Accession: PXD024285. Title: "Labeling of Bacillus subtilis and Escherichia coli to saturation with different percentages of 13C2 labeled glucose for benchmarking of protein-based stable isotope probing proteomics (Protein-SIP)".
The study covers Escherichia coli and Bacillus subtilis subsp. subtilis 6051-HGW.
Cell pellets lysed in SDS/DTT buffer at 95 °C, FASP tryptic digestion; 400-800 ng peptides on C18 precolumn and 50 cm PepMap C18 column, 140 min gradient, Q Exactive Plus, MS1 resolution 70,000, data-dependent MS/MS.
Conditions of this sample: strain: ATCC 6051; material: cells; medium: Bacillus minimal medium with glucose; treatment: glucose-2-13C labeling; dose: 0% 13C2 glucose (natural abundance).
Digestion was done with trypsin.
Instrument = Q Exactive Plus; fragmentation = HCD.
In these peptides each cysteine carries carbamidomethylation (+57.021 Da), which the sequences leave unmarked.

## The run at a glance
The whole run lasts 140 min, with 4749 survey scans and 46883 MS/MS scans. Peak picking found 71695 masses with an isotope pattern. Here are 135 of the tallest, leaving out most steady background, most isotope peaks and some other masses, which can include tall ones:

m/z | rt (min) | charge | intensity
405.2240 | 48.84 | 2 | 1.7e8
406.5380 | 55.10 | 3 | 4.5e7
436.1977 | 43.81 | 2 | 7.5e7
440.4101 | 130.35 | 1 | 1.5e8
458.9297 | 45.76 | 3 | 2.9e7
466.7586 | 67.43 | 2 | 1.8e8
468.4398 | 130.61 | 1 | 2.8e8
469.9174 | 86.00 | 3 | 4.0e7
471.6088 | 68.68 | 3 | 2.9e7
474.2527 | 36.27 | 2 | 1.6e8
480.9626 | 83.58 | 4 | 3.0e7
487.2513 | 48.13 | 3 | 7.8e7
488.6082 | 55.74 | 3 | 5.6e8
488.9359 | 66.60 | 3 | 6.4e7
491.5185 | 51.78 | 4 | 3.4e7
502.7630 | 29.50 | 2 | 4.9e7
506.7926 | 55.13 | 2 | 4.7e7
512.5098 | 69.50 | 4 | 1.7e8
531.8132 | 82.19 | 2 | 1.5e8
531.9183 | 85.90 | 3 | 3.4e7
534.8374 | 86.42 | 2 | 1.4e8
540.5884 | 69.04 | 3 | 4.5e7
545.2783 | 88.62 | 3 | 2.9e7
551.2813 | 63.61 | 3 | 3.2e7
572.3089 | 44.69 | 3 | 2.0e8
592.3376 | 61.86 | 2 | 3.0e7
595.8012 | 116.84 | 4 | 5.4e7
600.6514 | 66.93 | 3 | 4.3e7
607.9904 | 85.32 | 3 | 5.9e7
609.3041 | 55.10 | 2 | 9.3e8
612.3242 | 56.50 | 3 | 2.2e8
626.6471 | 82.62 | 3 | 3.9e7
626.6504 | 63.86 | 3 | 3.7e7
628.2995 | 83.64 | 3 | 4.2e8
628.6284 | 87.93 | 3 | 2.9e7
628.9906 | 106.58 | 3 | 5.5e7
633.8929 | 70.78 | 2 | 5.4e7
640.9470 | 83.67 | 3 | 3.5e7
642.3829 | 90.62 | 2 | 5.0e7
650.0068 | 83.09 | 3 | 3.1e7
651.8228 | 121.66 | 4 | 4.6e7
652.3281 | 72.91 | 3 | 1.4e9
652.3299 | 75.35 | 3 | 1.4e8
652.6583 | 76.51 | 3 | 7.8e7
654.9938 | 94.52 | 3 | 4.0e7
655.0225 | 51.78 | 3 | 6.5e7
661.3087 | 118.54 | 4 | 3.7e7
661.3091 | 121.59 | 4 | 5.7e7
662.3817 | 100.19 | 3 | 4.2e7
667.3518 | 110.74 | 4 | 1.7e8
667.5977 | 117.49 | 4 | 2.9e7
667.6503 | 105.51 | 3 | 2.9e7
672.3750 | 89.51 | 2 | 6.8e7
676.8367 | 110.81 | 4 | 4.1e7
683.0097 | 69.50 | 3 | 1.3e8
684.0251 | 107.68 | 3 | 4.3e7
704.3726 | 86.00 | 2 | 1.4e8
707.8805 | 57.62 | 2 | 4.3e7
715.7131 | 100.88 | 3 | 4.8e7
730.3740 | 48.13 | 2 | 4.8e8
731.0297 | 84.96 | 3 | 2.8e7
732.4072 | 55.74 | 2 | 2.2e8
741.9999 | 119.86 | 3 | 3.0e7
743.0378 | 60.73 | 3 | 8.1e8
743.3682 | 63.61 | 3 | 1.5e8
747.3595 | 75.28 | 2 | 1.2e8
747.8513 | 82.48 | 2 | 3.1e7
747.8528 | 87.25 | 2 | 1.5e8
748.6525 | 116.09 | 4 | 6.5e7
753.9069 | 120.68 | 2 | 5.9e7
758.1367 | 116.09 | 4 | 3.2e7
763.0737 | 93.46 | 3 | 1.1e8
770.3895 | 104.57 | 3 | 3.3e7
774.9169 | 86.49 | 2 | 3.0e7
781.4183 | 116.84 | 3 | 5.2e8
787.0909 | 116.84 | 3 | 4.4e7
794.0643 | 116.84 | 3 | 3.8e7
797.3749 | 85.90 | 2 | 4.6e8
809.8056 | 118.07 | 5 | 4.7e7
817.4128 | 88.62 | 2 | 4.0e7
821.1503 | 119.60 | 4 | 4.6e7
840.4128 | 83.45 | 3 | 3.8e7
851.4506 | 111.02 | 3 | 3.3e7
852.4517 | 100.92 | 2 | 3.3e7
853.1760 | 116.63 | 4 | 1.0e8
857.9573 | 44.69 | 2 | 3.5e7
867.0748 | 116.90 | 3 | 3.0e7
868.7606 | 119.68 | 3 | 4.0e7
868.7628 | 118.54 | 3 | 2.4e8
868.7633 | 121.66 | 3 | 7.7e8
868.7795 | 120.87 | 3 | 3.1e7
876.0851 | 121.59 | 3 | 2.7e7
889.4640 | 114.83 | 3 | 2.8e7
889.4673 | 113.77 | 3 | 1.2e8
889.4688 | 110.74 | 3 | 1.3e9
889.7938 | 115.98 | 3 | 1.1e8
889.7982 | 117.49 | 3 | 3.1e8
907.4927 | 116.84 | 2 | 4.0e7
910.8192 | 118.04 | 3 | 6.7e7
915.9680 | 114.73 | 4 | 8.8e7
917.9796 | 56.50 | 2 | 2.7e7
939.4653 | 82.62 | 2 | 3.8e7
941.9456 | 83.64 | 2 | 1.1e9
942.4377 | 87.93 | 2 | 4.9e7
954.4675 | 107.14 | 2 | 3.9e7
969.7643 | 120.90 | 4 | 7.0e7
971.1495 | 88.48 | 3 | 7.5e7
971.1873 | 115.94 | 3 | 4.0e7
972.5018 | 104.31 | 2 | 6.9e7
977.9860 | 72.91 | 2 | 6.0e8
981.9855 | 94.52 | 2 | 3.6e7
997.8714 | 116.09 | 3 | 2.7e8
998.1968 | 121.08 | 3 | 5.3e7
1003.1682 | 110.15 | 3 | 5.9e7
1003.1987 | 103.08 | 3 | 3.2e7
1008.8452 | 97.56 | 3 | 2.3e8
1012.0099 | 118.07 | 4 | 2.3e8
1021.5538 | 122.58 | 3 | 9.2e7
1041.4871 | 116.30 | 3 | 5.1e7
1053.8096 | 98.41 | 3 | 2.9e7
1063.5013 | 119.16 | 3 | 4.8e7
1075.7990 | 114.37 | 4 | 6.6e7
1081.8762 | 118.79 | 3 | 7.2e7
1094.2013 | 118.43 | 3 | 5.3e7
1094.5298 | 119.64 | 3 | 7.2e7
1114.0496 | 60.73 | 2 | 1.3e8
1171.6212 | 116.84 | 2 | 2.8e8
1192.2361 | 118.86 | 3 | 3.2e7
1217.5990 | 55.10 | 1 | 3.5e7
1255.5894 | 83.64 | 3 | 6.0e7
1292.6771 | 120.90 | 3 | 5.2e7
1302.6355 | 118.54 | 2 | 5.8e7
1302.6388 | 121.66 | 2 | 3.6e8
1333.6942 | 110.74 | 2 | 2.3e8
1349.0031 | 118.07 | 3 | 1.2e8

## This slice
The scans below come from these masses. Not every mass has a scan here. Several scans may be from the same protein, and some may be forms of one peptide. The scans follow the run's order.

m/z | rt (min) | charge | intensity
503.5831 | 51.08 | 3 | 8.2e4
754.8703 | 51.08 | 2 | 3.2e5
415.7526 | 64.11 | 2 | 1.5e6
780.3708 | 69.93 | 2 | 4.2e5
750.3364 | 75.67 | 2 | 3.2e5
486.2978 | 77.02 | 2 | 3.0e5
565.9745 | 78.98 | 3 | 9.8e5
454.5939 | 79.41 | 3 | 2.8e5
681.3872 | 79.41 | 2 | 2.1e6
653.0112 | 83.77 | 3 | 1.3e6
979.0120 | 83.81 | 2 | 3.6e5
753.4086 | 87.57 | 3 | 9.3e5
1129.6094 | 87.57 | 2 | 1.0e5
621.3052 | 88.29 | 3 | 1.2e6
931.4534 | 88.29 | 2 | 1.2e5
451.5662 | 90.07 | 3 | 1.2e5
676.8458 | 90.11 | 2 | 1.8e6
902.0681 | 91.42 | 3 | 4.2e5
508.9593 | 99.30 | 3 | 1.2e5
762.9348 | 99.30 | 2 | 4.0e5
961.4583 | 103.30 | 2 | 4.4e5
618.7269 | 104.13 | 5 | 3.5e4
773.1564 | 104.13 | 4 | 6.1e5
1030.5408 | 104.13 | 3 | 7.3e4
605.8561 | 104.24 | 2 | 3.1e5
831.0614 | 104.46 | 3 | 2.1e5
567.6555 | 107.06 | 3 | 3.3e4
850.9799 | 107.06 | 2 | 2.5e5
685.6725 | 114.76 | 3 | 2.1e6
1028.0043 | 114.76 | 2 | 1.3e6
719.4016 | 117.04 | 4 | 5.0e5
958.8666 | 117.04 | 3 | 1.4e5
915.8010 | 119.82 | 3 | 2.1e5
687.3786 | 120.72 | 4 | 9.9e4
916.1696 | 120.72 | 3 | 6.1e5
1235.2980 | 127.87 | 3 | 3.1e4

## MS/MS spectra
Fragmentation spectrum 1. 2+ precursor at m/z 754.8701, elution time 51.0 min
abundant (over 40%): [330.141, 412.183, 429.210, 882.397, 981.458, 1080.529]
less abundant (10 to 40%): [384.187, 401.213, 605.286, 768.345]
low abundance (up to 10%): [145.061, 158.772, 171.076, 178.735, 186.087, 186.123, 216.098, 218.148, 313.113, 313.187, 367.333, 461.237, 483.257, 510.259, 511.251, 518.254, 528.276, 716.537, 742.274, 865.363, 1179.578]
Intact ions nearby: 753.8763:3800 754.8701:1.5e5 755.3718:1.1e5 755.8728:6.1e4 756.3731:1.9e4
Likeliest peptide: SGANVVVNYSGNEAK [99%]
Annotation:
145.061  b(2)
186.087  internal AN
216.098  b(3)
218.148  y(2)
313.113  b(4)-NH3
313.187  internal NVV
330.141  b(4)
401.213  a(5)
412.183  b(5)-NH3
429.210  b(5)
461.237  y(4)
510.259  b(6)-H2O
511.251  b(6)-NH3
518.254  y(5)
528.276  b(6)
605.286  y(6)
768.345  y(7)
865.363  y(8)-NH3
882.397  y(8)
981.458  y(9)
1080.529  y(10)
1179.578  y(11)

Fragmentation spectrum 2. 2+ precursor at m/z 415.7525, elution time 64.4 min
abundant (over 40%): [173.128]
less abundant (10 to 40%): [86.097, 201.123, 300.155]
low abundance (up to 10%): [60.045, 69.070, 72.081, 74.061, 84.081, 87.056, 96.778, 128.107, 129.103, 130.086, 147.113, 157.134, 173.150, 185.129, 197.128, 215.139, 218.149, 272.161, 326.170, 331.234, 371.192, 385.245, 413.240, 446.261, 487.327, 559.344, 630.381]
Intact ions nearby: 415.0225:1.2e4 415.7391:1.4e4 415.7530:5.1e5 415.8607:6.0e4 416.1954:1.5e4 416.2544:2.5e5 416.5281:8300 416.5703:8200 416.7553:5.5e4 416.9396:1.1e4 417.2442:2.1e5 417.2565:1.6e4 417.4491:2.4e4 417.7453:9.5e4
Likeliest peptide: SIALDLAK [99%]
Annotation:
60.045  a(1)
84.081  imm K-NH3
86.097  imm L/I
129.103  y(1)-H2O
130.086  y(1)-NH3
147.113  y(1)
157.134  internal IA-CO
173.128  a(2)
185.129  internal IA
201.123  b(2)
218.149  y(2)
272.161  b(3)
300.155  internal ALD
331.234  y(3)
385.245  b(4)
413.240  internal IALD
446.261  y(4)
559.344  y(5)
630.381  y(6)

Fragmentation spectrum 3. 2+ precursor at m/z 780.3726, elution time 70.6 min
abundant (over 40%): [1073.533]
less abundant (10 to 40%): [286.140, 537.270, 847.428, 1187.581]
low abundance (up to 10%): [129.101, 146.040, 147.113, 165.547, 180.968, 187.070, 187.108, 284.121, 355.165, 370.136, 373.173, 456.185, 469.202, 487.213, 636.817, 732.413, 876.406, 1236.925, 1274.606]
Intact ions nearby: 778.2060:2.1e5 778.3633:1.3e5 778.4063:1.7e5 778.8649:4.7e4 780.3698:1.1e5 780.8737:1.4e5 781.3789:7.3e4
Likeliest peptide: ADVSNPEDVQNMIK [99%]
Annotation:
129.101  y(1)-H2O
147.113  y(1)
187.070  b(2)
187.108  internal VS
286.140  b(3)
355.165  b(4)-H2O
373.173  b(4)
469.202  b(5)-H2O
487.213  b(5)
537.270  y(9)^2
732.413  y(6)
847.428  y(7)
1073.533  y(9)
1187.581  y(10)
1274.606  y(11)

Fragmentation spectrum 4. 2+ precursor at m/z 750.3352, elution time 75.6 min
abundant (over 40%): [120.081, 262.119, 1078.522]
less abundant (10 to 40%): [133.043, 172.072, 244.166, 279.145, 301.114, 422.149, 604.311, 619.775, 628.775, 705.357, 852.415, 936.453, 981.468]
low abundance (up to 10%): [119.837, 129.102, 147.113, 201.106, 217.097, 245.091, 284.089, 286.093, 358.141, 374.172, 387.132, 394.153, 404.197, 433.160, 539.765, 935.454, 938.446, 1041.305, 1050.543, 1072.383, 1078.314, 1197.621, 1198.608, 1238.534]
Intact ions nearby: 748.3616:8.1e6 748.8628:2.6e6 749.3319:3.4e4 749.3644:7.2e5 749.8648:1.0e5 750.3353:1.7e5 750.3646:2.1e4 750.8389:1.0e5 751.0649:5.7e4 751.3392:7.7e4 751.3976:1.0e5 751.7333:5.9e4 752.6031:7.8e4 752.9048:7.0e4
Likeliest peptide: FNCPEFTSLCPK [99%]
Annotation:
120.081  imm F
129.102  y(1)-H2O
133.043  imm C(cam)
147.113  y(1)
244.166  y(2)
245.091  b(2)-NH3
262.119  b(2)
374.172  internal PEF
387.132  internal CPE
394.153  a(3)
404.197  y(3)
422.149  b(3)
539.765  y(9)^2
604.311  y(5)
619.775  y(10)^2
705.357  y(6)
981.468  y(8)
1078.522  y(9)

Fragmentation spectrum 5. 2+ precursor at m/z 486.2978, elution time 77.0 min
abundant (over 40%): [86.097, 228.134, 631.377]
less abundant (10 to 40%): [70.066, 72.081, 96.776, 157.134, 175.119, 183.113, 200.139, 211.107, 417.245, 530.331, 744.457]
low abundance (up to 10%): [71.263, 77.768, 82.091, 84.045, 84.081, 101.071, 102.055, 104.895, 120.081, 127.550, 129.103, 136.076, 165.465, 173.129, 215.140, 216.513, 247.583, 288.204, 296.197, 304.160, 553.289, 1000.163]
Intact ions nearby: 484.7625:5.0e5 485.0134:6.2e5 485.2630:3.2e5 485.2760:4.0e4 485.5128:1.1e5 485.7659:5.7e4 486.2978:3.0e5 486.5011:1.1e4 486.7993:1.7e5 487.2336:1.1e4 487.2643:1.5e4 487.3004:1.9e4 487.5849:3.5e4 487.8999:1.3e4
Likeliest peptide: LNITILER [99%]
Annotation:
84.045  imm E-H2O
86.097  imm L/I
102.055  imm E
175.119  y(1)
200.139  a(2)
211.107  b(2)-NH3
215.140  internal IT
228.134  b(2)
304.160  y(2)
417.245  y(3)
530.331  y(4)
631.377  y(5)
744.457  y(6)

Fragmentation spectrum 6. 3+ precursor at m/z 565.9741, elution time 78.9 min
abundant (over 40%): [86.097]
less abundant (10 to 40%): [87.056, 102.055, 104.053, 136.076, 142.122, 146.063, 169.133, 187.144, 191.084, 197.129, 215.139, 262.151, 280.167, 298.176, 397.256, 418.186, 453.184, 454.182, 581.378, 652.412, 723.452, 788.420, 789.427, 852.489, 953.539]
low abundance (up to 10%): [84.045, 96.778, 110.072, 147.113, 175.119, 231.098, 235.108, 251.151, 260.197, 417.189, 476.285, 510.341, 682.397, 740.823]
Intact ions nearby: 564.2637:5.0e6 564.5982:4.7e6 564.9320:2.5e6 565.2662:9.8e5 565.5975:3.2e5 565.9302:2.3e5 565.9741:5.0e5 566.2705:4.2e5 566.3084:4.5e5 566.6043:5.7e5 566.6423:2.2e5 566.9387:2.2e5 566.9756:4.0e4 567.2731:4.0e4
Likeliest peptide: MSNPVTITEAAALHIK [99%]
Annotation:
84.045  imm E-H2O
86.097  imm L/I
87.056  imm N
102.055  imm E
104.053  imm M
110.072  imm H
147.113  y(1)
169.133  internal PV-CO
187.144  internal TI-CO
191.084  a(2)
197.129  internal PV
215.139  internal TI
231.098  internal TE
251.151  internal LH
260.197  y(2)
280.167  internal PVT-H2O
298.176  internal PVT
397.256  y(3)
510.341  y(4)
581.378  y(5)
652.412  y(6)
682.397  y(13)^2
723.452  y(7)
852.489  y(8)
953.539  y(9)

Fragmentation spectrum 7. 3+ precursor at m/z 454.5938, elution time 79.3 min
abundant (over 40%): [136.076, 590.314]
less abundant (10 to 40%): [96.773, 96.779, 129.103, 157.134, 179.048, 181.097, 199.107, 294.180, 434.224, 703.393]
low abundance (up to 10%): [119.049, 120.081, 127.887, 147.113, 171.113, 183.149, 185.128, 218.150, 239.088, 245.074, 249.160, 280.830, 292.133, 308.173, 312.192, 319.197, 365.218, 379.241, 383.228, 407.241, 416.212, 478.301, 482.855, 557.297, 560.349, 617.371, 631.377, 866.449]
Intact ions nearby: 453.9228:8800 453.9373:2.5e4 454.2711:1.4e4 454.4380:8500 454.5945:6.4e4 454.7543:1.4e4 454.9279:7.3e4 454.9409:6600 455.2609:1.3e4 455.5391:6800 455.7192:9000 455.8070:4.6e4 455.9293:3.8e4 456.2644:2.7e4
Likeliest peptide: IAPTIYLGVDTAK [99%]
Annotation:
129.103  y(1)-H2O
136.076  imm Y
147.113  y(1)
157.134  a(2)
171.113  internal LG
181.097  internal PT-H2O
185.128  b(2)
199.107  internal PT
218.150  y(2)
294.180  internal PTI-H2O
312.192  internal PTI
319.197  y(3)
365.218  b(4)-H2O
383.228  b(4)
416.212  y(4)-H2O
434.224  y(4)
478.301  b(5)-H2O
590.314  y(6)
703.393  y(7)

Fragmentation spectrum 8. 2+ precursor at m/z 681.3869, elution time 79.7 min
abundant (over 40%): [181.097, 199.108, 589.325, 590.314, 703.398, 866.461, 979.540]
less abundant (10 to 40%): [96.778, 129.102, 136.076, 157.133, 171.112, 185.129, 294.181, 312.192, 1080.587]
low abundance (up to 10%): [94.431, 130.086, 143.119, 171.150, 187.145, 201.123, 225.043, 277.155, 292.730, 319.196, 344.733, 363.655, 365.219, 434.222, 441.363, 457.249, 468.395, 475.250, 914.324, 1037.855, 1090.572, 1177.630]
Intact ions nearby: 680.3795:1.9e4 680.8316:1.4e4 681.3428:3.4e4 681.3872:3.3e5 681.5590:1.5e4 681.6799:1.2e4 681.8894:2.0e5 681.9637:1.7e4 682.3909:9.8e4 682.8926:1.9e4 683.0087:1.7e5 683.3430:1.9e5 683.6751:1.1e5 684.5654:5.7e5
Same neutral mass as scan 7, in a different charge state and at about the same time. Shared peaks include scan 7's b(2), y(3), y(4), y(6) and y(7).
Likeliest peptide: IAPTIYLGVDTAK [99%]
Annotation:
129.102  y(1)-H2O
130.086  y(1)-NH3
136.076  imm Y
143.119  internal LG-CO
157.133  a(2)
171.112  internal LG
181.097  internal PT-H2O
185.129  b(2)
199.108  internal PT
201.123  y(2)-NH3
277.155  internal IY
294.181  internal PTI-H2O
312.192  internal PTI
319.196  y(3)
365.219  b(4)-H2O
434.222  y(4)
475.250  internal PTIY
589.325  y(11)^2
590.314  y(6)
703.398  y(7)
866.461  y(8)
979.540  y(9)
1080.587  y(10)
1177.630  y(11)

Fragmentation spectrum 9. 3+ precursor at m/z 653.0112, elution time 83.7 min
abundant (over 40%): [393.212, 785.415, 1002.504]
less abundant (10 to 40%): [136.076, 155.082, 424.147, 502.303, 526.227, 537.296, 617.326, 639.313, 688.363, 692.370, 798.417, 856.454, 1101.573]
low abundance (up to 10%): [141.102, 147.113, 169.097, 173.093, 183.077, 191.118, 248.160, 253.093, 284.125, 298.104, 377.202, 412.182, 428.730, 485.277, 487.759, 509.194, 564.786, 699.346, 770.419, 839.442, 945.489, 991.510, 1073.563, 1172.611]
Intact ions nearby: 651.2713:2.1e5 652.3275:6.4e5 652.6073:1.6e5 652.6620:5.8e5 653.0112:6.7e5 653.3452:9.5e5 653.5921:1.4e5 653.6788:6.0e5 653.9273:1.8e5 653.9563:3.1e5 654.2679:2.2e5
Likeliest peptide: YGLIHDVFGVAPADQNIK [99%]
Annotation:
136.076  imm Y
141.102  internal AP-CO
147.113  y(1)
169.097  internal AP
253.093  internal HD
284.125  internal PAD
393.212  y(7)^2
412.182  internal PADQ
428.730  y(8)^2
485.277  y(4)-NH3
502.303  y(4)
526.227  internal PADQN
617.326  y(5)
639.313  internal PADQNI
688.363  y(6)
699.346  b(6)
770.419  a(7)
785.415  y(7)
798.417  b(7)
856.454  y(8)
945.489  b(8)
1002.504  b(9)
1101.573  b(10)
1172.611  b(11)

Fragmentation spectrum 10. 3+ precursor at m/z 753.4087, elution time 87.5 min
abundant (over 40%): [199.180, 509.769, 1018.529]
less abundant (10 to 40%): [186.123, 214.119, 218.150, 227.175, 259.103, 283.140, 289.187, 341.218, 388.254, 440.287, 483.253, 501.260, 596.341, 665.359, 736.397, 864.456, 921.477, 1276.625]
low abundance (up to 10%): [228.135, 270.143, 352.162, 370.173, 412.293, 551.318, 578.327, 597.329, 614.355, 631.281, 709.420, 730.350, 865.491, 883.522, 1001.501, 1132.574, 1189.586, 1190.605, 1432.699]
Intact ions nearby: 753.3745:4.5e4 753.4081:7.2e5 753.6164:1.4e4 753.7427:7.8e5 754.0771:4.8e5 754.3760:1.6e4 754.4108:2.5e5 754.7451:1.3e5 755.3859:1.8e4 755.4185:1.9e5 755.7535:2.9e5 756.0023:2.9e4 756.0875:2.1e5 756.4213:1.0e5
Likeliest peptide: IINVSSIVGVSGNPGQANYVAAK [99%]
Annotation:
186.123  internal NV-CO
199.180  a(2)
214.119  internal NV
218.150  y(2)
227.175  b(2)
228.135  internal IN
259.103  internal SGN
283.140  internal PGQ
289.187  y(3)
341.218  b(3)
388.254  y(4)
412.293  a(4)
440.287  b(4)
501.260  y(10)-NH3^2
509.769  y(10)^2
551.318  y(5)
596.341  b(6)-H2O
597.329  b(6)-NH3
614.355  b(6)
631.281  internal PGQANY
665.359  y(6)
709.420  b(7)-H2O
736.397  y(7)
864.456  y(8)
883.522  b(9)
921.477  y(9)
1001.501  y(10)-NH3
1018.529  y(10)
1132.574  y(11)
1189.586  y(12)
1276.625  y(13)

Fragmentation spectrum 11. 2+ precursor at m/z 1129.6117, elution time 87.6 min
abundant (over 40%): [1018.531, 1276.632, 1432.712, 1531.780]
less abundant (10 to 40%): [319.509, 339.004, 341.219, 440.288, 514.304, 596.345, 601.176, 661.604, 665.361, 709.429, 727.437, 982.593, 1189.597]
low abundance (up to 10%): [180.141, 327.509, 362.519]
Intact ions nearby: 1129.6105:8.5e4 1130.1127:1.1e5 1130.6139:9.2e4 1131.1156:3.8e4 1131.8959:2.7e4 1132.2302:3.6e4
The same neutral mass as scan 10, in a different charge state and at about the same time. The peaks in common include that scan's b(3), b(4), y(6), y(10), y(12) and y(13).
Likeliest peptide: IINVSSIVGVSGNPGQANYVAAK [90%]
Annotation:
341.219  b(3)
440.288  b(4)
596.345  b(6)-H2O
665.361  y(6)
709.429  b(7)-H2O
727.437  b(7)
982.593  b(10)
1018.531  y(10)
1189.597  y(12)
1276.632  y(13)
1432.712  y(15)
1531.780  y(16)

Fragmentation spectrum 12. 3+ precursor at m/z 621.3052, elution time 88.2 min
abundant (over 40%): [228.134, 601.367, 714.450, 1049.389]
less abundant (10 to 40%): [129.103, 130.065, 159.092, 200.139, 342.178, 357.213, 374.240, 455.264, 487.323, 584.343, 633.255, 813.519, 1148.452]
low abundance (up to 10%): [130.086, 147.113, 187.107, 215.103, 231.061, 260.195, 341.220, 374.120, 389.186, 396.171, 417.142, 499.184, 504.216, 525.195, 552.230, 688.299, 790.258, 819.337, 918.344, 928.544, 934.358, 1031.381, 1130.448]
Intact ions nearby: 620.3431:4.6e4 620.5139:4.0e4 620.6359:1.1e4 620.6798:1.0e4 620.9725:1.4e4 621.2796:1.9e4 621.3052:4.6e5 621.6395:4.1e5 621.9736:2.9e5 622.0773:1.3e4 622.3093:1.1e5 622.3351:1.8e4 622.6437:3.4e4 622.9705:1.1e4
Likeliest peptide: MKEDEWDDVININLK [99%]
Annotation:
129.103  y(1)-H2O
130.086  y(1)-NH3
147.113  y(1)
159.092  imm W
187.107  internal DV-CO
200.139  internal IN-CO
215.103  internal DV
228.134  internal IN
231.061  internal DD
260.195  y(2)
341.220  internal INI
342.178  internal NIN
357.213  y(3)-NH3
374.120  internal EDE
374.240  y(3)
389.186  b(3)
417.142  internal WDD
455.264  internal ININ
487.323  y(4)
504.216  b(4)
525.195  b(8)^2
584.343  y(5)-NH3
601.367  y(5)
633.255  b(5)
688.299  b(11)^2
714.450  y(6)
813.519  y(7)
819.337  b(6)
928.544  y(8)
934.358  b(7)
1031.381  b(8)-H2O
1049.389  b(8)
1130.448  b(9)-H2O
1148.452  b(9)

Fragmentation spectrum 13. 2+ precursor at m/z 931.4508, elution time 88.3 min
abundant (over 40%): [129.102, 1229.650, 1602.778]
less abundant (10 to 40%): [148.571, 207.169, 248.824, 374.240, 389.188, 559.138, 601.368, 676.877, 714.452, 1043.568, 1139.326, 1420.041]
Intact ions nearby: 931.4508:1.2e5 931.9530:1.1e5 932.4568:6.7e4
Same neutral mass as scan 12, in a different charge state and at about the same time. The peaks in common include that scan's b(3), y(3), y(5) and y(6).
Likeliest peptide: MKEDEWDDVININLK [99%]
Annotation:
129.102  y(1)-H2O
374.240  y(3)
389.188  b(3)
601.368  y(5)
714.452  y(6)
1043.568  y(9)
1229.650  y(10)
1602.778  y(13)

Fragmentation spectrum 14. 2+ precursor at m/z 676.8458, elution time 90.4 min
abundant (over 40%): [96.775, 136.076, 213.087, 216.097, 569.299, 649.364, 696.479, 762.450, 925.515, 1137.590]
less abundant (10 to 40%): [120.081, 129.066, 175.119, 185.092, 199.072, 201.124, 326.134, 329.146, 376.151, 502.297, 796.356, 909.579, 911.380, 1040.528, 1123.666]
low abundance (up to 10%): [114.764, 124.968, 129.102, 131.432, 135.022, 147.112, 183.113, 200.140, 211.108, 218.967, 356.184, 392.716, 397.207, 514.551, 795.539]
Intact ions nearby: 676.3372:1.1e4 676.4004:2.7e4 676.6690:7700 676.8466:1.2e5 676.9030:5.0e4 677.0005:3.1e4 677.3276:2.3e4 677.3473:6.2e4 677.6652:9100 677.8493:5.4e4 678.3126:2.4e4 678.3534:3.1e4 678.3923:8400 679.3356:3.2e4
Likeliest peptide: TNPDYLFVIDR [99%]
Annotation:
120.081  imm F
136.076  imm Y
175.119  y(1)
185.092  internal PD-CO
199.072  b(2)-NH3
213.087  internal PD
216.097  b(2)
376.151  internal PDY
502.297  y(4)
569.299  y(9)^2
649.364  y(5)
762.450  y(6)
925.515  y(7)
1137.590  y(9)

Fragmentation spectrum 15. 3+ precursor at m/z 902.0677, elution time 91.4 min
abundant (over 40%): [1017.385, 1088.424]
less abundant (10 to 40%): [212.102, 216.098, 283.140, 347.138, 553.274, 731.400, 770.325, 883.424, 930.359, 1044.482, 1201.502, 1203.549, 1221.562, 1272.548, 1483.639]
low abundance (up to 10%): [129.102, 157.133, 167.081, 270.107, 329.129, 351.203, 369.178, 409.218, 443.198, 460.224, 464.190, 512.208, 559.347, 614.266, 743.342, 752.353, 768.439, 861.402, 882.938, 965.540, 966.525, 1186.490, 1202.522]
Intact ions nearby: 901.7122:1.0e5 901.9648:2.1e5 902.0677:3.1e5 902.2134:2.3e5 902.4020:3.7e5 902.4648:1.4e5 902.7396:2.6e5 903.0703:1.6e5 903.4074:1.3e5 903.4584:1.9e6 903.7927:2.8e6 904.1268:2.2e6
Likeliest peptide: QSMLGGGFTIDNPNAIASCGCGSSFR [90%]
Annotation:
212.102  internal NP
216.098  b(2)
283.140  internal PNA
329.129  b(3)-H2O
347.138  b(3)
409.218  y(3)
443.198  b(4)-NH3
460.224  b(4)
553.274  y(5)
614.266  b(7)-NH3
770.325  y(7)
861.402  b(9)-H2O
930.359  y(8)
1017.385  y(9)
1088.424  y(10)
1201.502  y(11)
1203.549  b(12)-H2O
1221.562  b(12)
1272.548  y(12)
1483.639  y(14)

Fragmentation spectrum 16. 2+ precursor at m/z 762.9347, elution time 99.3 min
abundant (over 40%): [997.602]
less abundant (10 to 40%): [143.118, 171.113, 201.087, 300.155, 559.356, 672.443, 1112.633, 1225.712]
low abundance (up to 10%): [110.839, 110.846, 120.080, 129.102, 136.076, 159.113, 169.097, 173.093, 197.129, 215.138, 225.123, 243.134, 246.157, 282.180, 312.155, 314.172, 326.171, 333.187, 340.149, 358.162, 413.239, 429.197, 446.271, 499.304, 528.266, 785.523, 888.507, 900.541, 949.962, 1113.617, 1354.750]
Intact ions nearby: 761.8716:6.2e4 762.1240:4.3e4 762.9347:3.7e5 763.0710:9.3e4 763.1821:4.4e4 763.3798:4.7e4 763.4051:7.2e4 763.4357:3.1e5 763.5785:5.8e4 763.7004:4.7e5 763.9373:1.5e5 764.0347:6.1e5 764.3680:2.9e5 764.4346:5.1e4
Likeliest peptide: VAELDPDLIIISAR [99%]
Annotation:
143.118  a(2)
171.113  b(2)
173.093  internal AE-CO
201.087  internal AE
215.138  internal EL-CO
225.123  internal EL-H2O
243.134  internal EL
246.157  y(2)
300.155  b(3)
314.172  internal AEL
326.171  internal LDP
333.187  y(3)
340.149  internal ELD-H2O
358.162  internal ELD
413.239  b(4)
429.197  internal AELD
446.271  y(4)
499.304  y(9)^2
528.266  b(5)
559.356  y(5)
672.443  y(6)
785.523  y(7)
900.541  y(8)
997.602  y(9)
1112.633  y(10)
1225.712  y(11)
1354.750  y(12)

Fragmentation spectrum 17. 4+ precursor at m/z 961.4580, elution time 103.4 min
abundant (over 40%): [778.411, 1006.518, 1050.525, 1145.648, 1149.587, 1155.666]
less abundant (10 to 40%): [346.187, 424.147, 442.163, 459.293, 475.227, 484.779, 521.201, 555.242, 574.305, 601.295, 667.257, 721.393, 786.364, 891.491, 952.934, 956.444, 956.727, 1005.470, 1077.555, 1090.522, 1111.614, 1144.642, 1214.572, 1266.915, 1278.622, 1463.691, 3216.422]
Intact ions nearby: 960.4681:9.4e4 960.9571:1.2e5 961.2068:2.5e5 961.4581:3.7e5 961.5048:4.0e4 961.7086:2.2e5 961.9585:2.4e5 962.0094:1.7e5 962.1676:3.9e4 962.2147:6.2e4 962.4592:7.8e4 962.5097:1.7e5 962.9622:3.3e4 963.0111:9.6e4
Likeliest peptide: no reliable match

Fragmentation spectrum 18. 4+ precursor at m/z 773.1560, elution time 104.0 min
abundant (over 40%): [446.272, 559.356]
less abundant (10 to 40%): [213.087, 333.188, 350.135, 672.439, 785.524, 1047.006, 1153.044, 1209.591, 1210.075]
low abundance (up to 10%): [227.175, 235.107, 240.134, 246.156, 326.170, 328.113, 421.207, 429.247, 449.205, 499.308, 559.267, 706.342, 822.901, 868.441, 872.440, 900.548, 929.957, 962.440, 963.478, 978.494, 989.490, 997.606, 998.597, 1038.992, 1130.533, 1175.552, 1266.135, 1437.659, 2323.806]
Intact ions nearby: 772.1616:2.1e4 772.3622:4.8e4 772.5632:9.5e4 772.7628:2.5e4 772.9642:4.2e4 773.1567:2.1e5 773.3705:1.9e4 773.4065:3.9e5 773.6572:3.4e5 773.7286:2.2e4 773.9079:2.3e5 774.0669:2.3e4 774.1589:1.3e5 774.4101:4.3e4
Compared with scan 16, the neutral mass is about 1564.74 Da heavier. Recurring here: scan 16's y(3), y(4), y(5), y(6), y(7), y(8), y(9) and y(9)^2.
Likeliest peptide: YADVGSLKEPDFDKVAELDPDLIIISAR [99%]
Annotation:
213.087  internal PD
227.175  internal LI
235.107  b(2)
246.156  y(2)
326.170  internal LDP
328.113  internal DPD
333.188  y(3)
350.135  b(3)
421.207  a(4)
429.247  y(4)-NH3
446.272  y(4)
449.205  b(4)
499.308  y(9)^2
559.356  y(5)
672.439  y(6)
706.342  b(7)
785.524  y(7)
868.441  b(16)^2
900.548  y(8)
963.478  b(9)
989.490  b(18)^2
997.606  y(9)
1047.006  b(19)^2
1153.044  b(21)^2
1175.552  b(11)
1209.591  b(22)^2
1266.135  b(23)^2
1437.659  b(13)

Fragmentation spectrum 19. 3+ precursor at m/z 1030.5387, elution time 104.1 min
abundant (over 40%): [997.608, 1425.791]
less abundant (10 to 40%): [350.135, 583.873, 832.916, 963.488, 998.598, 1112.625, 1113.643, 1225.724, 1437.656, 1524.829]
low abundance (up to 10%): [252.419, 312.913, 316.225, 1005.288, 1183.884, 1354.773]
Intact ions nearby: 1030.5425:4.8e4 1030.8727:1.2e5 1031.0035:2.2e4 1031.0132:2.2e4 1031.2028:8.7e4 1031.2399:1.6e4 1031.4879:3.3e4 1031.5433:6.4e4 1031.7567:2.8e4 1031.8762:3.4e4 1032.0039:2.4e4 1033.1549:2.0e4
Same neutral mass as scan 18, at another charge and at about the same time. Recurring here: that scan's b(3), b(9), b(13) and y(9).
Likeliest peptide: YADVGSLKEPDFDKVAELDPDLIIISAR [90%]
Annotation:
350.135  b(3)
832.916  b(15)^2
963.488  b(9)
997.608  y(9)
1112.625  y(10)
1225.724  y(11)
1354.773  y(12)
1425.791  y(13)
1437.656  b(13)

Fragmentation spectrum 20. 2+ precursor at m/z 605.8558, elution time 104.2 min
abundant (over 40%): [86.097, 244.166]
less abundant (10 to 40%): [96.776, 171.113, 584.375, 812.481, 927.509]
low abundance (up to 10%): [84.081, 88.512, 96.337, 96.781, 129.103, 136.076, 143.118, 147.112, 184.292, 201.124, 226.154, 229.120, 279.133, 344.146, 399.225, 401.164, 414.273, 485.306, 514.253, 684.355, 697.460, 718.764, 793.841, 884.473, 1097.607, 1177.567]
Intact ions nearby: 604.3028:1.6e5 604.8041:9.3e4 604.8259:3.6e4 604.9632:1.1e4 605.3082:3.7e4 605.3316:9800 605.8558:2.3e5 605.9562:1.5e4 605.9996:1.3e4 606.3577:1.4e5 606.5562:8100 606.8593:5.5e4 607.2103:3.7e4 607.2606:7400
Likeliest peptide: LGLDDIVAGLPK [99%]
Annotation:
84.081  imm K-NH3
86.097  imm L/I
129.103  y(1)-H2O
143.118  a(2)
147.112  y(1)
171.113  b(2)
201.124  internal LD-CO
226.154  y(2)-H2O
229.120  internal LD
244.166  y(2)
344.146  internal LDD
399.225  b(4)
401.164  internal GLDD
414.273  y(4)
485.306  y(5)
514.253  b(5)
584.375  y(6)
697.460  y(7)
812.481  y(8)
927.509  y(9)
1097.607  y(11)

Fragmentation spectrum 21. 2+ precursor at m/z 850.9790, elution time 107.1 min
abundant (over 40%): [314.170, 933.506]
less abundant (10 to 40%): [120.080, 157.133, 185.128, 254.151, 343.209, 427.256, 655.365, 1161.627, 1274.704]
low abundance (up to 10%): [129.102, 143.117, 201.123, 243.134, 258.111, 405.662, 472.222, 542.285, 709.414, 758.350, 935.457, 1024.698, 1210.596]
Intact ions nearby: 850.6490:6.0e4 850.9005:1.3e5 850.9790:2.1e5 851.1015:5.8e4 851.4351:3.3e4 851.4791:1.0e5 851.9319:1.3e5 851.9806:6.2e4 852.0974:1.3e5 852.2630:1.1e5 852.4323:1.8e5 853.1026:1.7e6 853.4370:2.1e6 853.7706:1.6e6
Likeliest peptide: LAELLDIPCITTITK [90%]
Annotation:
129.102  y(1)-H2O
157.133  a(2)
185.128  b(2)
243.134  internal EL
314.170  b(3)
427.256  b(4)
472.222  internal PCIT
655.365  b(6)
933.506  y(8)
1161.627  y(10)
1274.704  y(11)

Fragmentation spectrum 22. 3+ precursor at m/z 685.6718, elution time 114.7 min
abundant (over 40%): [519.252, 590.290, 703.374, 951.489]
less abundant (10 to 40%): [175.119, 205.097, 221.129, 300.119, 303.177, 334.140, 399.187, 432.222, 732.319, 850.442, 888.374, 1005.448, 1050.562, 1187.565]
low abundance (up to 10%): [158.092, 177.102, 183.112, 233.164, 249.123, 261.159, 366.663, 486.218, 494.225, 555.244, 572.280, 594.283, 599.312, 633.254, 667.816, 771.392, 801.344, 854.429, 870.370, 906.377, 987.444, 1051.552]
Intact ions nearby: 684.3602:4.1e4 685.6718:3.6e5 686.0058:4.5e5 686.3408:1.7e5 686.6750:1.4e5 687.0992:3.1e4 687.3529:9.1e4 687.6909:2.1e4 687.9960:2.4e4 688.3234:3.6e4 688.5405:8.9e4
Likeliest peptide: FGEPSDVSSVVTFLASEGAR [99%]
Annotation:
158.092  y(1)-NH3
175.119  y(1)
177.102  a(2)
205.097  b(2)
221.129  internal TF-CO
233.164  internal FL-CO
249.123  internal TF
261.159  internal FL
300.119  internal PSD
303.177  y(3)
334.140  b(3)
399.187  internal PSDV
432.222  y(4)
486.218  internal PSDVS
519.252  y(5)
572.280  y(6)-H2O
590.290  y(6)
633.254  b(6)
703.374  y(7)
732.319  b(7)
801.344  b(8)-H2O
850.442  y(8)
888.374  b(9)-H2O
906.377  b(9)
951.489  y(9)
987.444  b(10)-H2O
1005.448  b(10)
1050.562  y(10)
1187.565  b(12)-H2O

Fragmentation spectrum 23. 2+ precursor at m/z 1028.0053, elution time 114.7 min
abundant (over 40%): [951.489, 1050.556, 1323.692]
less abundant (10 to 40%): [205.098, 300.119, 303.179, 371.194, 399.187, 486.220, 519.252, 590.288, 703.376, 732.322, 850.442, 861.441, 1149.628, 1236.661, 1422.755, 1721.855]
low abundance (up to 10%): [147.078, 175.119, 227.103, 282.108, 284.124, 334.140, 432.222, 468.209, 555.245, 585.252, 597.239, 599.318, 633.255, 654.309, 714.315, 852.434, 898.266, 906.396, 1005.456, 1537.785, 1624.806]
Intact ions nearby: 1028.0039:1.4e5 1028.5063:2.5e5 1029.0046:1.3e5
Same neutral mass as scan 22, at another charge and at about the same time. The peaks in common include scan 22's y(3), y(4), y(5), y(6), y(7), y(8), y(9) and y(10).
Likeliest peptide: FGEPSDVSSVVTFLASEGAR [99%]
Annotation:
175.119  y(1)
205.098  b(2)
227.103  internal EP
282.108  internal PSD-H2O
284.124  internal GEP
300.119  internal PSD
303.179  y(3)
334.140  b(3)
399.187  internal PSDV
432.222  y(4)
486.220  internal PSDVS
519.252  y(5)
590.288  y(6)
633.255  b(6)
703.376  y(7)
714.315  b(7)-H2O
732.322  b(7)
850.442  y(8)
852.434  y(17)-H2O^2
861.441  y(17)^2
906.396  b(9)
951.489  y(9)
1005.456  b(10)
1050.556  y(10)
1149.628  y(11)
1236.661  y(12)
1323.692  y(13)
1422.755  y(14)
1537.785  y(15)
1624.806  y(16)
1721.855  y(17)

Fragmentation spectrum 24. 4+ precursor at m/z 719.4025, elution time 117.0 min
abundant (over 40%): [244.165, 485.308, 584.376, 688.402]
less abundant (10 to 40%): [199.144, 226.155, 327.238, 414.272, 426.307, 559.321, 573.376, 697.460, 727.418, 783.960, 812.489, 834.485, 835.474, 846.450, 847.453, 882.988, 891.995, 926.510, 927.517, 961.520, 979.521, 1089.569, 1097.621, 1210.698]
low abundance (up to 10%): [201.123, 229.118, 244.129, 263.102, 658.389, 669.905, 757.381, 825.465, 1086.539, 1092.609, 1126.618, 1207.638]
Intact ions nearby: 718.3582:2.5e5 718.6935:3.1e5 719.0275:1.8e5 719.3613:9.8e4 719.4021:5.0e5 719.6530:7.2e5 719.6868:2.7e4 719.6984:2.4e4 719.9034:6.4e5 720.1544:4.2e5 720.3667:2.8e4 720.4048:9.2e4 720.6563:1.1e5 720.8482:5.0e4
Against scan 20, the neutral mass is about 1663.88 Da heavier. Recurring here: scan 20's y(2), y(4), y(5), y(6), y(7), y(8), y(9) and y(11).
Likeliest peptide: KVVVFDFGSLDTLDKLGLDDIVAGLPK [99%]
Annotation:
199.144  internal VV
201.123  internal SL
226.155  y(2)-H2O
229.118  internal LD
244.129  internal DK
244.165  y(2)
263.102  internal FD
327.238  b(3)
414.272  y(4)
426.307  b(4)
485.308  y(5)
573.376  b(5)
584.376  y(6)
669.905  y(13)^2
688.402  b(6)
697.460  y(7)
727.418  y(14)^2
783.960  y(15)^2
812.489  y(8)
834.485  y(16)^2
835.474  b(7)
882.988  y(17)-H2O^2
891.995  y(17)^2
927.517  y(9)
961.520  b(9)-H2O
979.521  b(9)
1089.569  b(20)^2
1092.609  b(10)
1097.621  y(11)
1207.638  b(11)
1210.698  y(12)

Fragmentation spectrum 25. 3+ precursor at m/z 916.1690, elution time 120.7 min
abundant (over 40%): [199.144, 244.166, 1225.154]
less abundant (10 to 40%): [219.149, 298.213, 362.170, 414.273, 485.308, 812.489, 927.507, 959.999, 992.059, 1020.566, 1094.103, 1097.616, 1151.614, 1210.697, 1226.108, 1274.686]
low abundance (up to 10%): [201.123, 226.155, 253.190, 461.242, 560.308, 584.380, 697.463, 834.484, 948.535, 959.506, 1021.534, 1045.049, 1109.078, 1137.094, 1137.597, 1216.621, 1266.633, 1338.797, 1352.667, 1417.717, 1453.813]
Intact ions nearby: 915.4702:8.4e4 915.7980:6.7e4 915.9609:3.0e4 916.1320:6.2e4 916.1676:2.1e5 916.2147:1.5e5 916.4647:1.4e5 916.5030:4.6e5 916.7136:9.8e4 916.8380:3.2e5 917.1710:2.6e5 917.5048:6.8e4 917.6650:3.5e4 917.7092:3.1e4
Relative to scan 24, this peptide measures about 128.10 Da lighter. The peaks in common include that scan's y(5), y(6), y(7), y(8), y(9), y(11), y(12) and y(16)^2. Moved by the same mass: that scan's b(3) to 199.144 (b(2) here), b(4) to 298.213 (b(3) here), b(6) to 560.308 (b(5) here).
Likeliest peptide: VVVFDFGSLDTLDKLGLDDIVAGLPK [99%]
Annotation:
199.144  b(2)
201.123  internal SL
226.155  y(2)-H2O
244.166  y(2)
298.213  b(3)
362.170  internal VFD
414.273  y(4)
461.242  internal VVFD
485.308  y(5)
560.308  b(5)
584.380  y(6)
697.463  y(7)
812.489  y(8)
834.484  y(16)^2
927.507  y(9)
948.535  y(18)^2
959.506  b(18)-NH3^2
992.059  y(19)^2
1020.566  y(20)^2
1094.103  y(21)^2
1097.616  y(11)
1151.614  y(22)^2
1210.697  y(12)
1216.621  y(23)-NH3^2
1225.154  y(23)^2
1274.686  y(24)^2
1338.797  y(13)
1453.813  y(14)

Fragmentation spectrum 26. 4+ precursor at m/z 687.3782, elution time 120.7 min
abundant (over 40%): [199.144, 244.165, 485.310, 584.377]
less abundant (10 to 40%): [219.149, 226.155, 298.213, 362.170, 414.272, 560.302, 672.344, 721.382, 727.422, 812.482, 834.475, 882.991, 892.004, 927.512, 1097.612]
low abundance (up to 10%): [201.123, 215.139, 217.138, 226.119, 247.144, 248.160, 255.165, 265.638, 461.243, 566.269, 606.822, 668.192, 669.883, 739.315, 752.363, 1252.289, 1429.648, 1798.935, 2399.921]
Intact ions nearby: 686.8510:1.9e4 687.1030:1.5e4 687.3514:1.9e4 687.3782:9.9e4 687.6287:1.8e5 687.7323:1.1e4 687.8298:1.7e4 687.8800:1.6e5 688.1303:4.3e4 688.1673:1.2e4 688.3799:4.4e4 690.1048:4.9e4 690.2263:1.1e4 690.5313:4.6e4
The same neutral mass as scan 25, at another charge and at about the same time. Recurring here: scan 25's y(2), y(4), y(5), y(6), y(8), y(9), y(11) and y(16)^2.
Likeliest peptide: VVVFDFGSLDTLDKLGLDDIVAGLPK [99%]
Annotation:
199.144  b(2)
201.123  internal SL
215.139  internal TL
219.149  internal VF-CO
226.155  y(2)-H2O
244.165  y(2)
247.144  internal VF
298.213  b(3)
362.170  internal VFD
414.272  y(4)
461.243  internal VVFD
485.310  y(5)
560.302  b(5)
584.377  y(6)
727.422  y(14)^2
812.482  y(8)
834.475  y(16)^2
882.991  y(17)-H2O^2
892.004  y(17)^2
927.512  y(9)
1097.612  y(11)

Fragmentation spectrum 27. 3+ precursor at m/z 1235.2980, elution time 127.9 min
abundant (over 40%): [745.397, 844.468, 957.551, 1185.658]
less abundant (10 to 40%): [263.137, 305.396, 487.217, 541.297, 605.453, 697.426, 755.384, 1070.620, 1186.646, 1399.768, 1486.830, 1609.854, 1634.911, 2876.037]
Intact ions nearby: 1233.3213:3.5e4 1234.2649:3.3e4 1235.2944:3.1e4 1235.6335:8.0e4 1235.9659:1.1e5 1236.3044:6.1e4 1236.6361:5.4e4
Likeliest peptide: ADVSNPEDVQNMIKETLSVFSTIDILVNNAGITR [60%]
Annotation:
487.217  b(5)
745.397  y(7)
844.468  y(8)
957.551  y(9)
1070.620  y(10)
1185.658  y(11)
1486.830  y(14)

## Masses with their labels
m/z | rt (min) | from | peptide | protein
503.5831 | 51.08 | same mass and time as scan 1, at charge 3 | SGANVVVNYSGNEAK | fabG
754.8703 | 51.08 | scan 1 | SGANVVVNYSGNEAK | fabG
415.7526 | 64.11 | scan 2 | SIALDLAK | fabG
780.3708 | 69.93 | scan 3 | ADVSNPEDVQNMIK | fabG
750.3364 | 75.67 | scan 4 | FNCPEFTSLCPK | queF
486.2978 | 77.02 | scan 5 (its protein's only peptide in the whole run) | LNITILER | bshC (rests on one peptide)
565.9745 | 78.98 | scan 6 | MSNPVTITEAAALHIK | sufA
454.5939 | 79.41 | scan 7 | IAPTIYLGVDTAK | yclQ
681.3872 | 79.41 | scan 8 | IAPTIYLGVDTAK | yclQ
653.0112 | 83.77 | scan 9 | YGLIHDVFGVAPADQNIK | yclQ
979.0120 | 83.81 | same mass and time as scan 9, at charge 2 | YGLIHDVFGVAPADQNIK | yclQ
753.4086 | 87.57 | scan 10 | IINVSSIVGVSGNPGQANYVAAK | fabG
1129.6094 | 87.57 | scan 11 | IINVSSIVGVSGNPGQANYVAAK | fabG
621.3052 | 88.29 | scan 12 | MKEDEWDDVININLK | fabG
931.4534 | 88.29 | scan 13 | MKEDEWDDVININLK | fabG
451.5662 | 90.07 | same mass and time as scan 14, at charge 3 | TNPDYLFVIDR | yclQ
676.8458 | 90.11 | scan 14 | TNPDYLFVIDR | yclQ
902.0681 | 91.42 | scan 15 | QSMLGGGFTIDNPNAIASCGCGSSFR | sufA
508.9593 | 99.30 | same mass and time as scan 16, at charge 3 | VAELDPDLIIISAR | yclQ
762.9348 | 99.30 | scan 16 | VAELDPDLIIISAR | yclQ
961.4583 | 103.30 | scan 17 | no label | -
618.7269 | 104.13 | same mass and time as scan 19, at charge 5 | YADVGSLKEPDFDKVAELDPDLIIISAR | yclQ
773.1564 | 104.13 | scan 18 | YADVGSLKEPDFDKVAELDPDLIIISAR | yclQ
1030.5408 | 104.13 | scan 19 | YADVGSLKEPDFDKVAELDPDLIIISAR | yclQ
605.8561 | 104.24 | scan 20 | LGLDDIVAGLPK | yclQ
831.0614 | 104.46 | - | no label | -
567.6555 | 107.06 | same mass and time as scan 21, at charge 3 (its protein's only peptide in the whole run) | LAELLDIPCITTITK | etfB (rests on one peptide)
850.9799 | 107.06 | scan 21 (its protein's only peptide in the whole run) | LAELLDIPCITTITK | etfB (rests on one peptide)
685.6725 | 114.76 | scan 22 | FGEPSDVSSVVTFLASEGAR | fabG
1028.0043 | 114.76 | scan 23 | FGEPSDVSSVVTFLASEGAR | fabG
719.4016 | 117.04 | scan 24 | KVVVFDFGSLDTLDKLGLDDIVAGLPK | yclQ
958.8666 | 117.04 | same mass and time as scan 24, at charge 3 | KVVVFDFGSLDTLDKLGLDDIVAGLPK | yclQ
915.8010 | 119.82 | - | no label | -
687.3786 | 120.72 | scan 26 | VVVFDFGSLDTLDKLGLDDIVAGLPK | yclQ
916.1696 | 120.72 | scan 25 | VVVFDFGSLDTLDKLGLDDIVAGLPK | yclQ
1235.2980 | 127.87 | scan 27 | ADVSNPEDVQNMIKETLSVFSTIDILVNNAGITR (uncertain) | fabG, if the peptide is right

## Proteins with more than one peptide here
- Scans 1, 2, 3, 10, 11, 12, 13, 22 and 23: 6 peptides of 3-oxoacyl-[acyl-carrier-protein] reductase FabG (fabG, P51831). These scans cover residues 19-41, 61-74, 101-115, 136-158 and 212-231 of its 246 residues. Scan 27 may belong here too.
- Scans 6 and 15: 2 peptides of Uncharacterized protein SufA (sufA, O32113). These scans cover residues 1-16 and 84-109 of its 120 residues.
- Scans 7, 8, 9, 14, 16, 18, 19, 20, 24, 25 and 26: 8 peptides of Petrobactin-binding protein YclQ (yclQ, P94421). These scans cover residues 56-82, 97-124, 135-147, 213-230 and 246-256 of its 317 residues.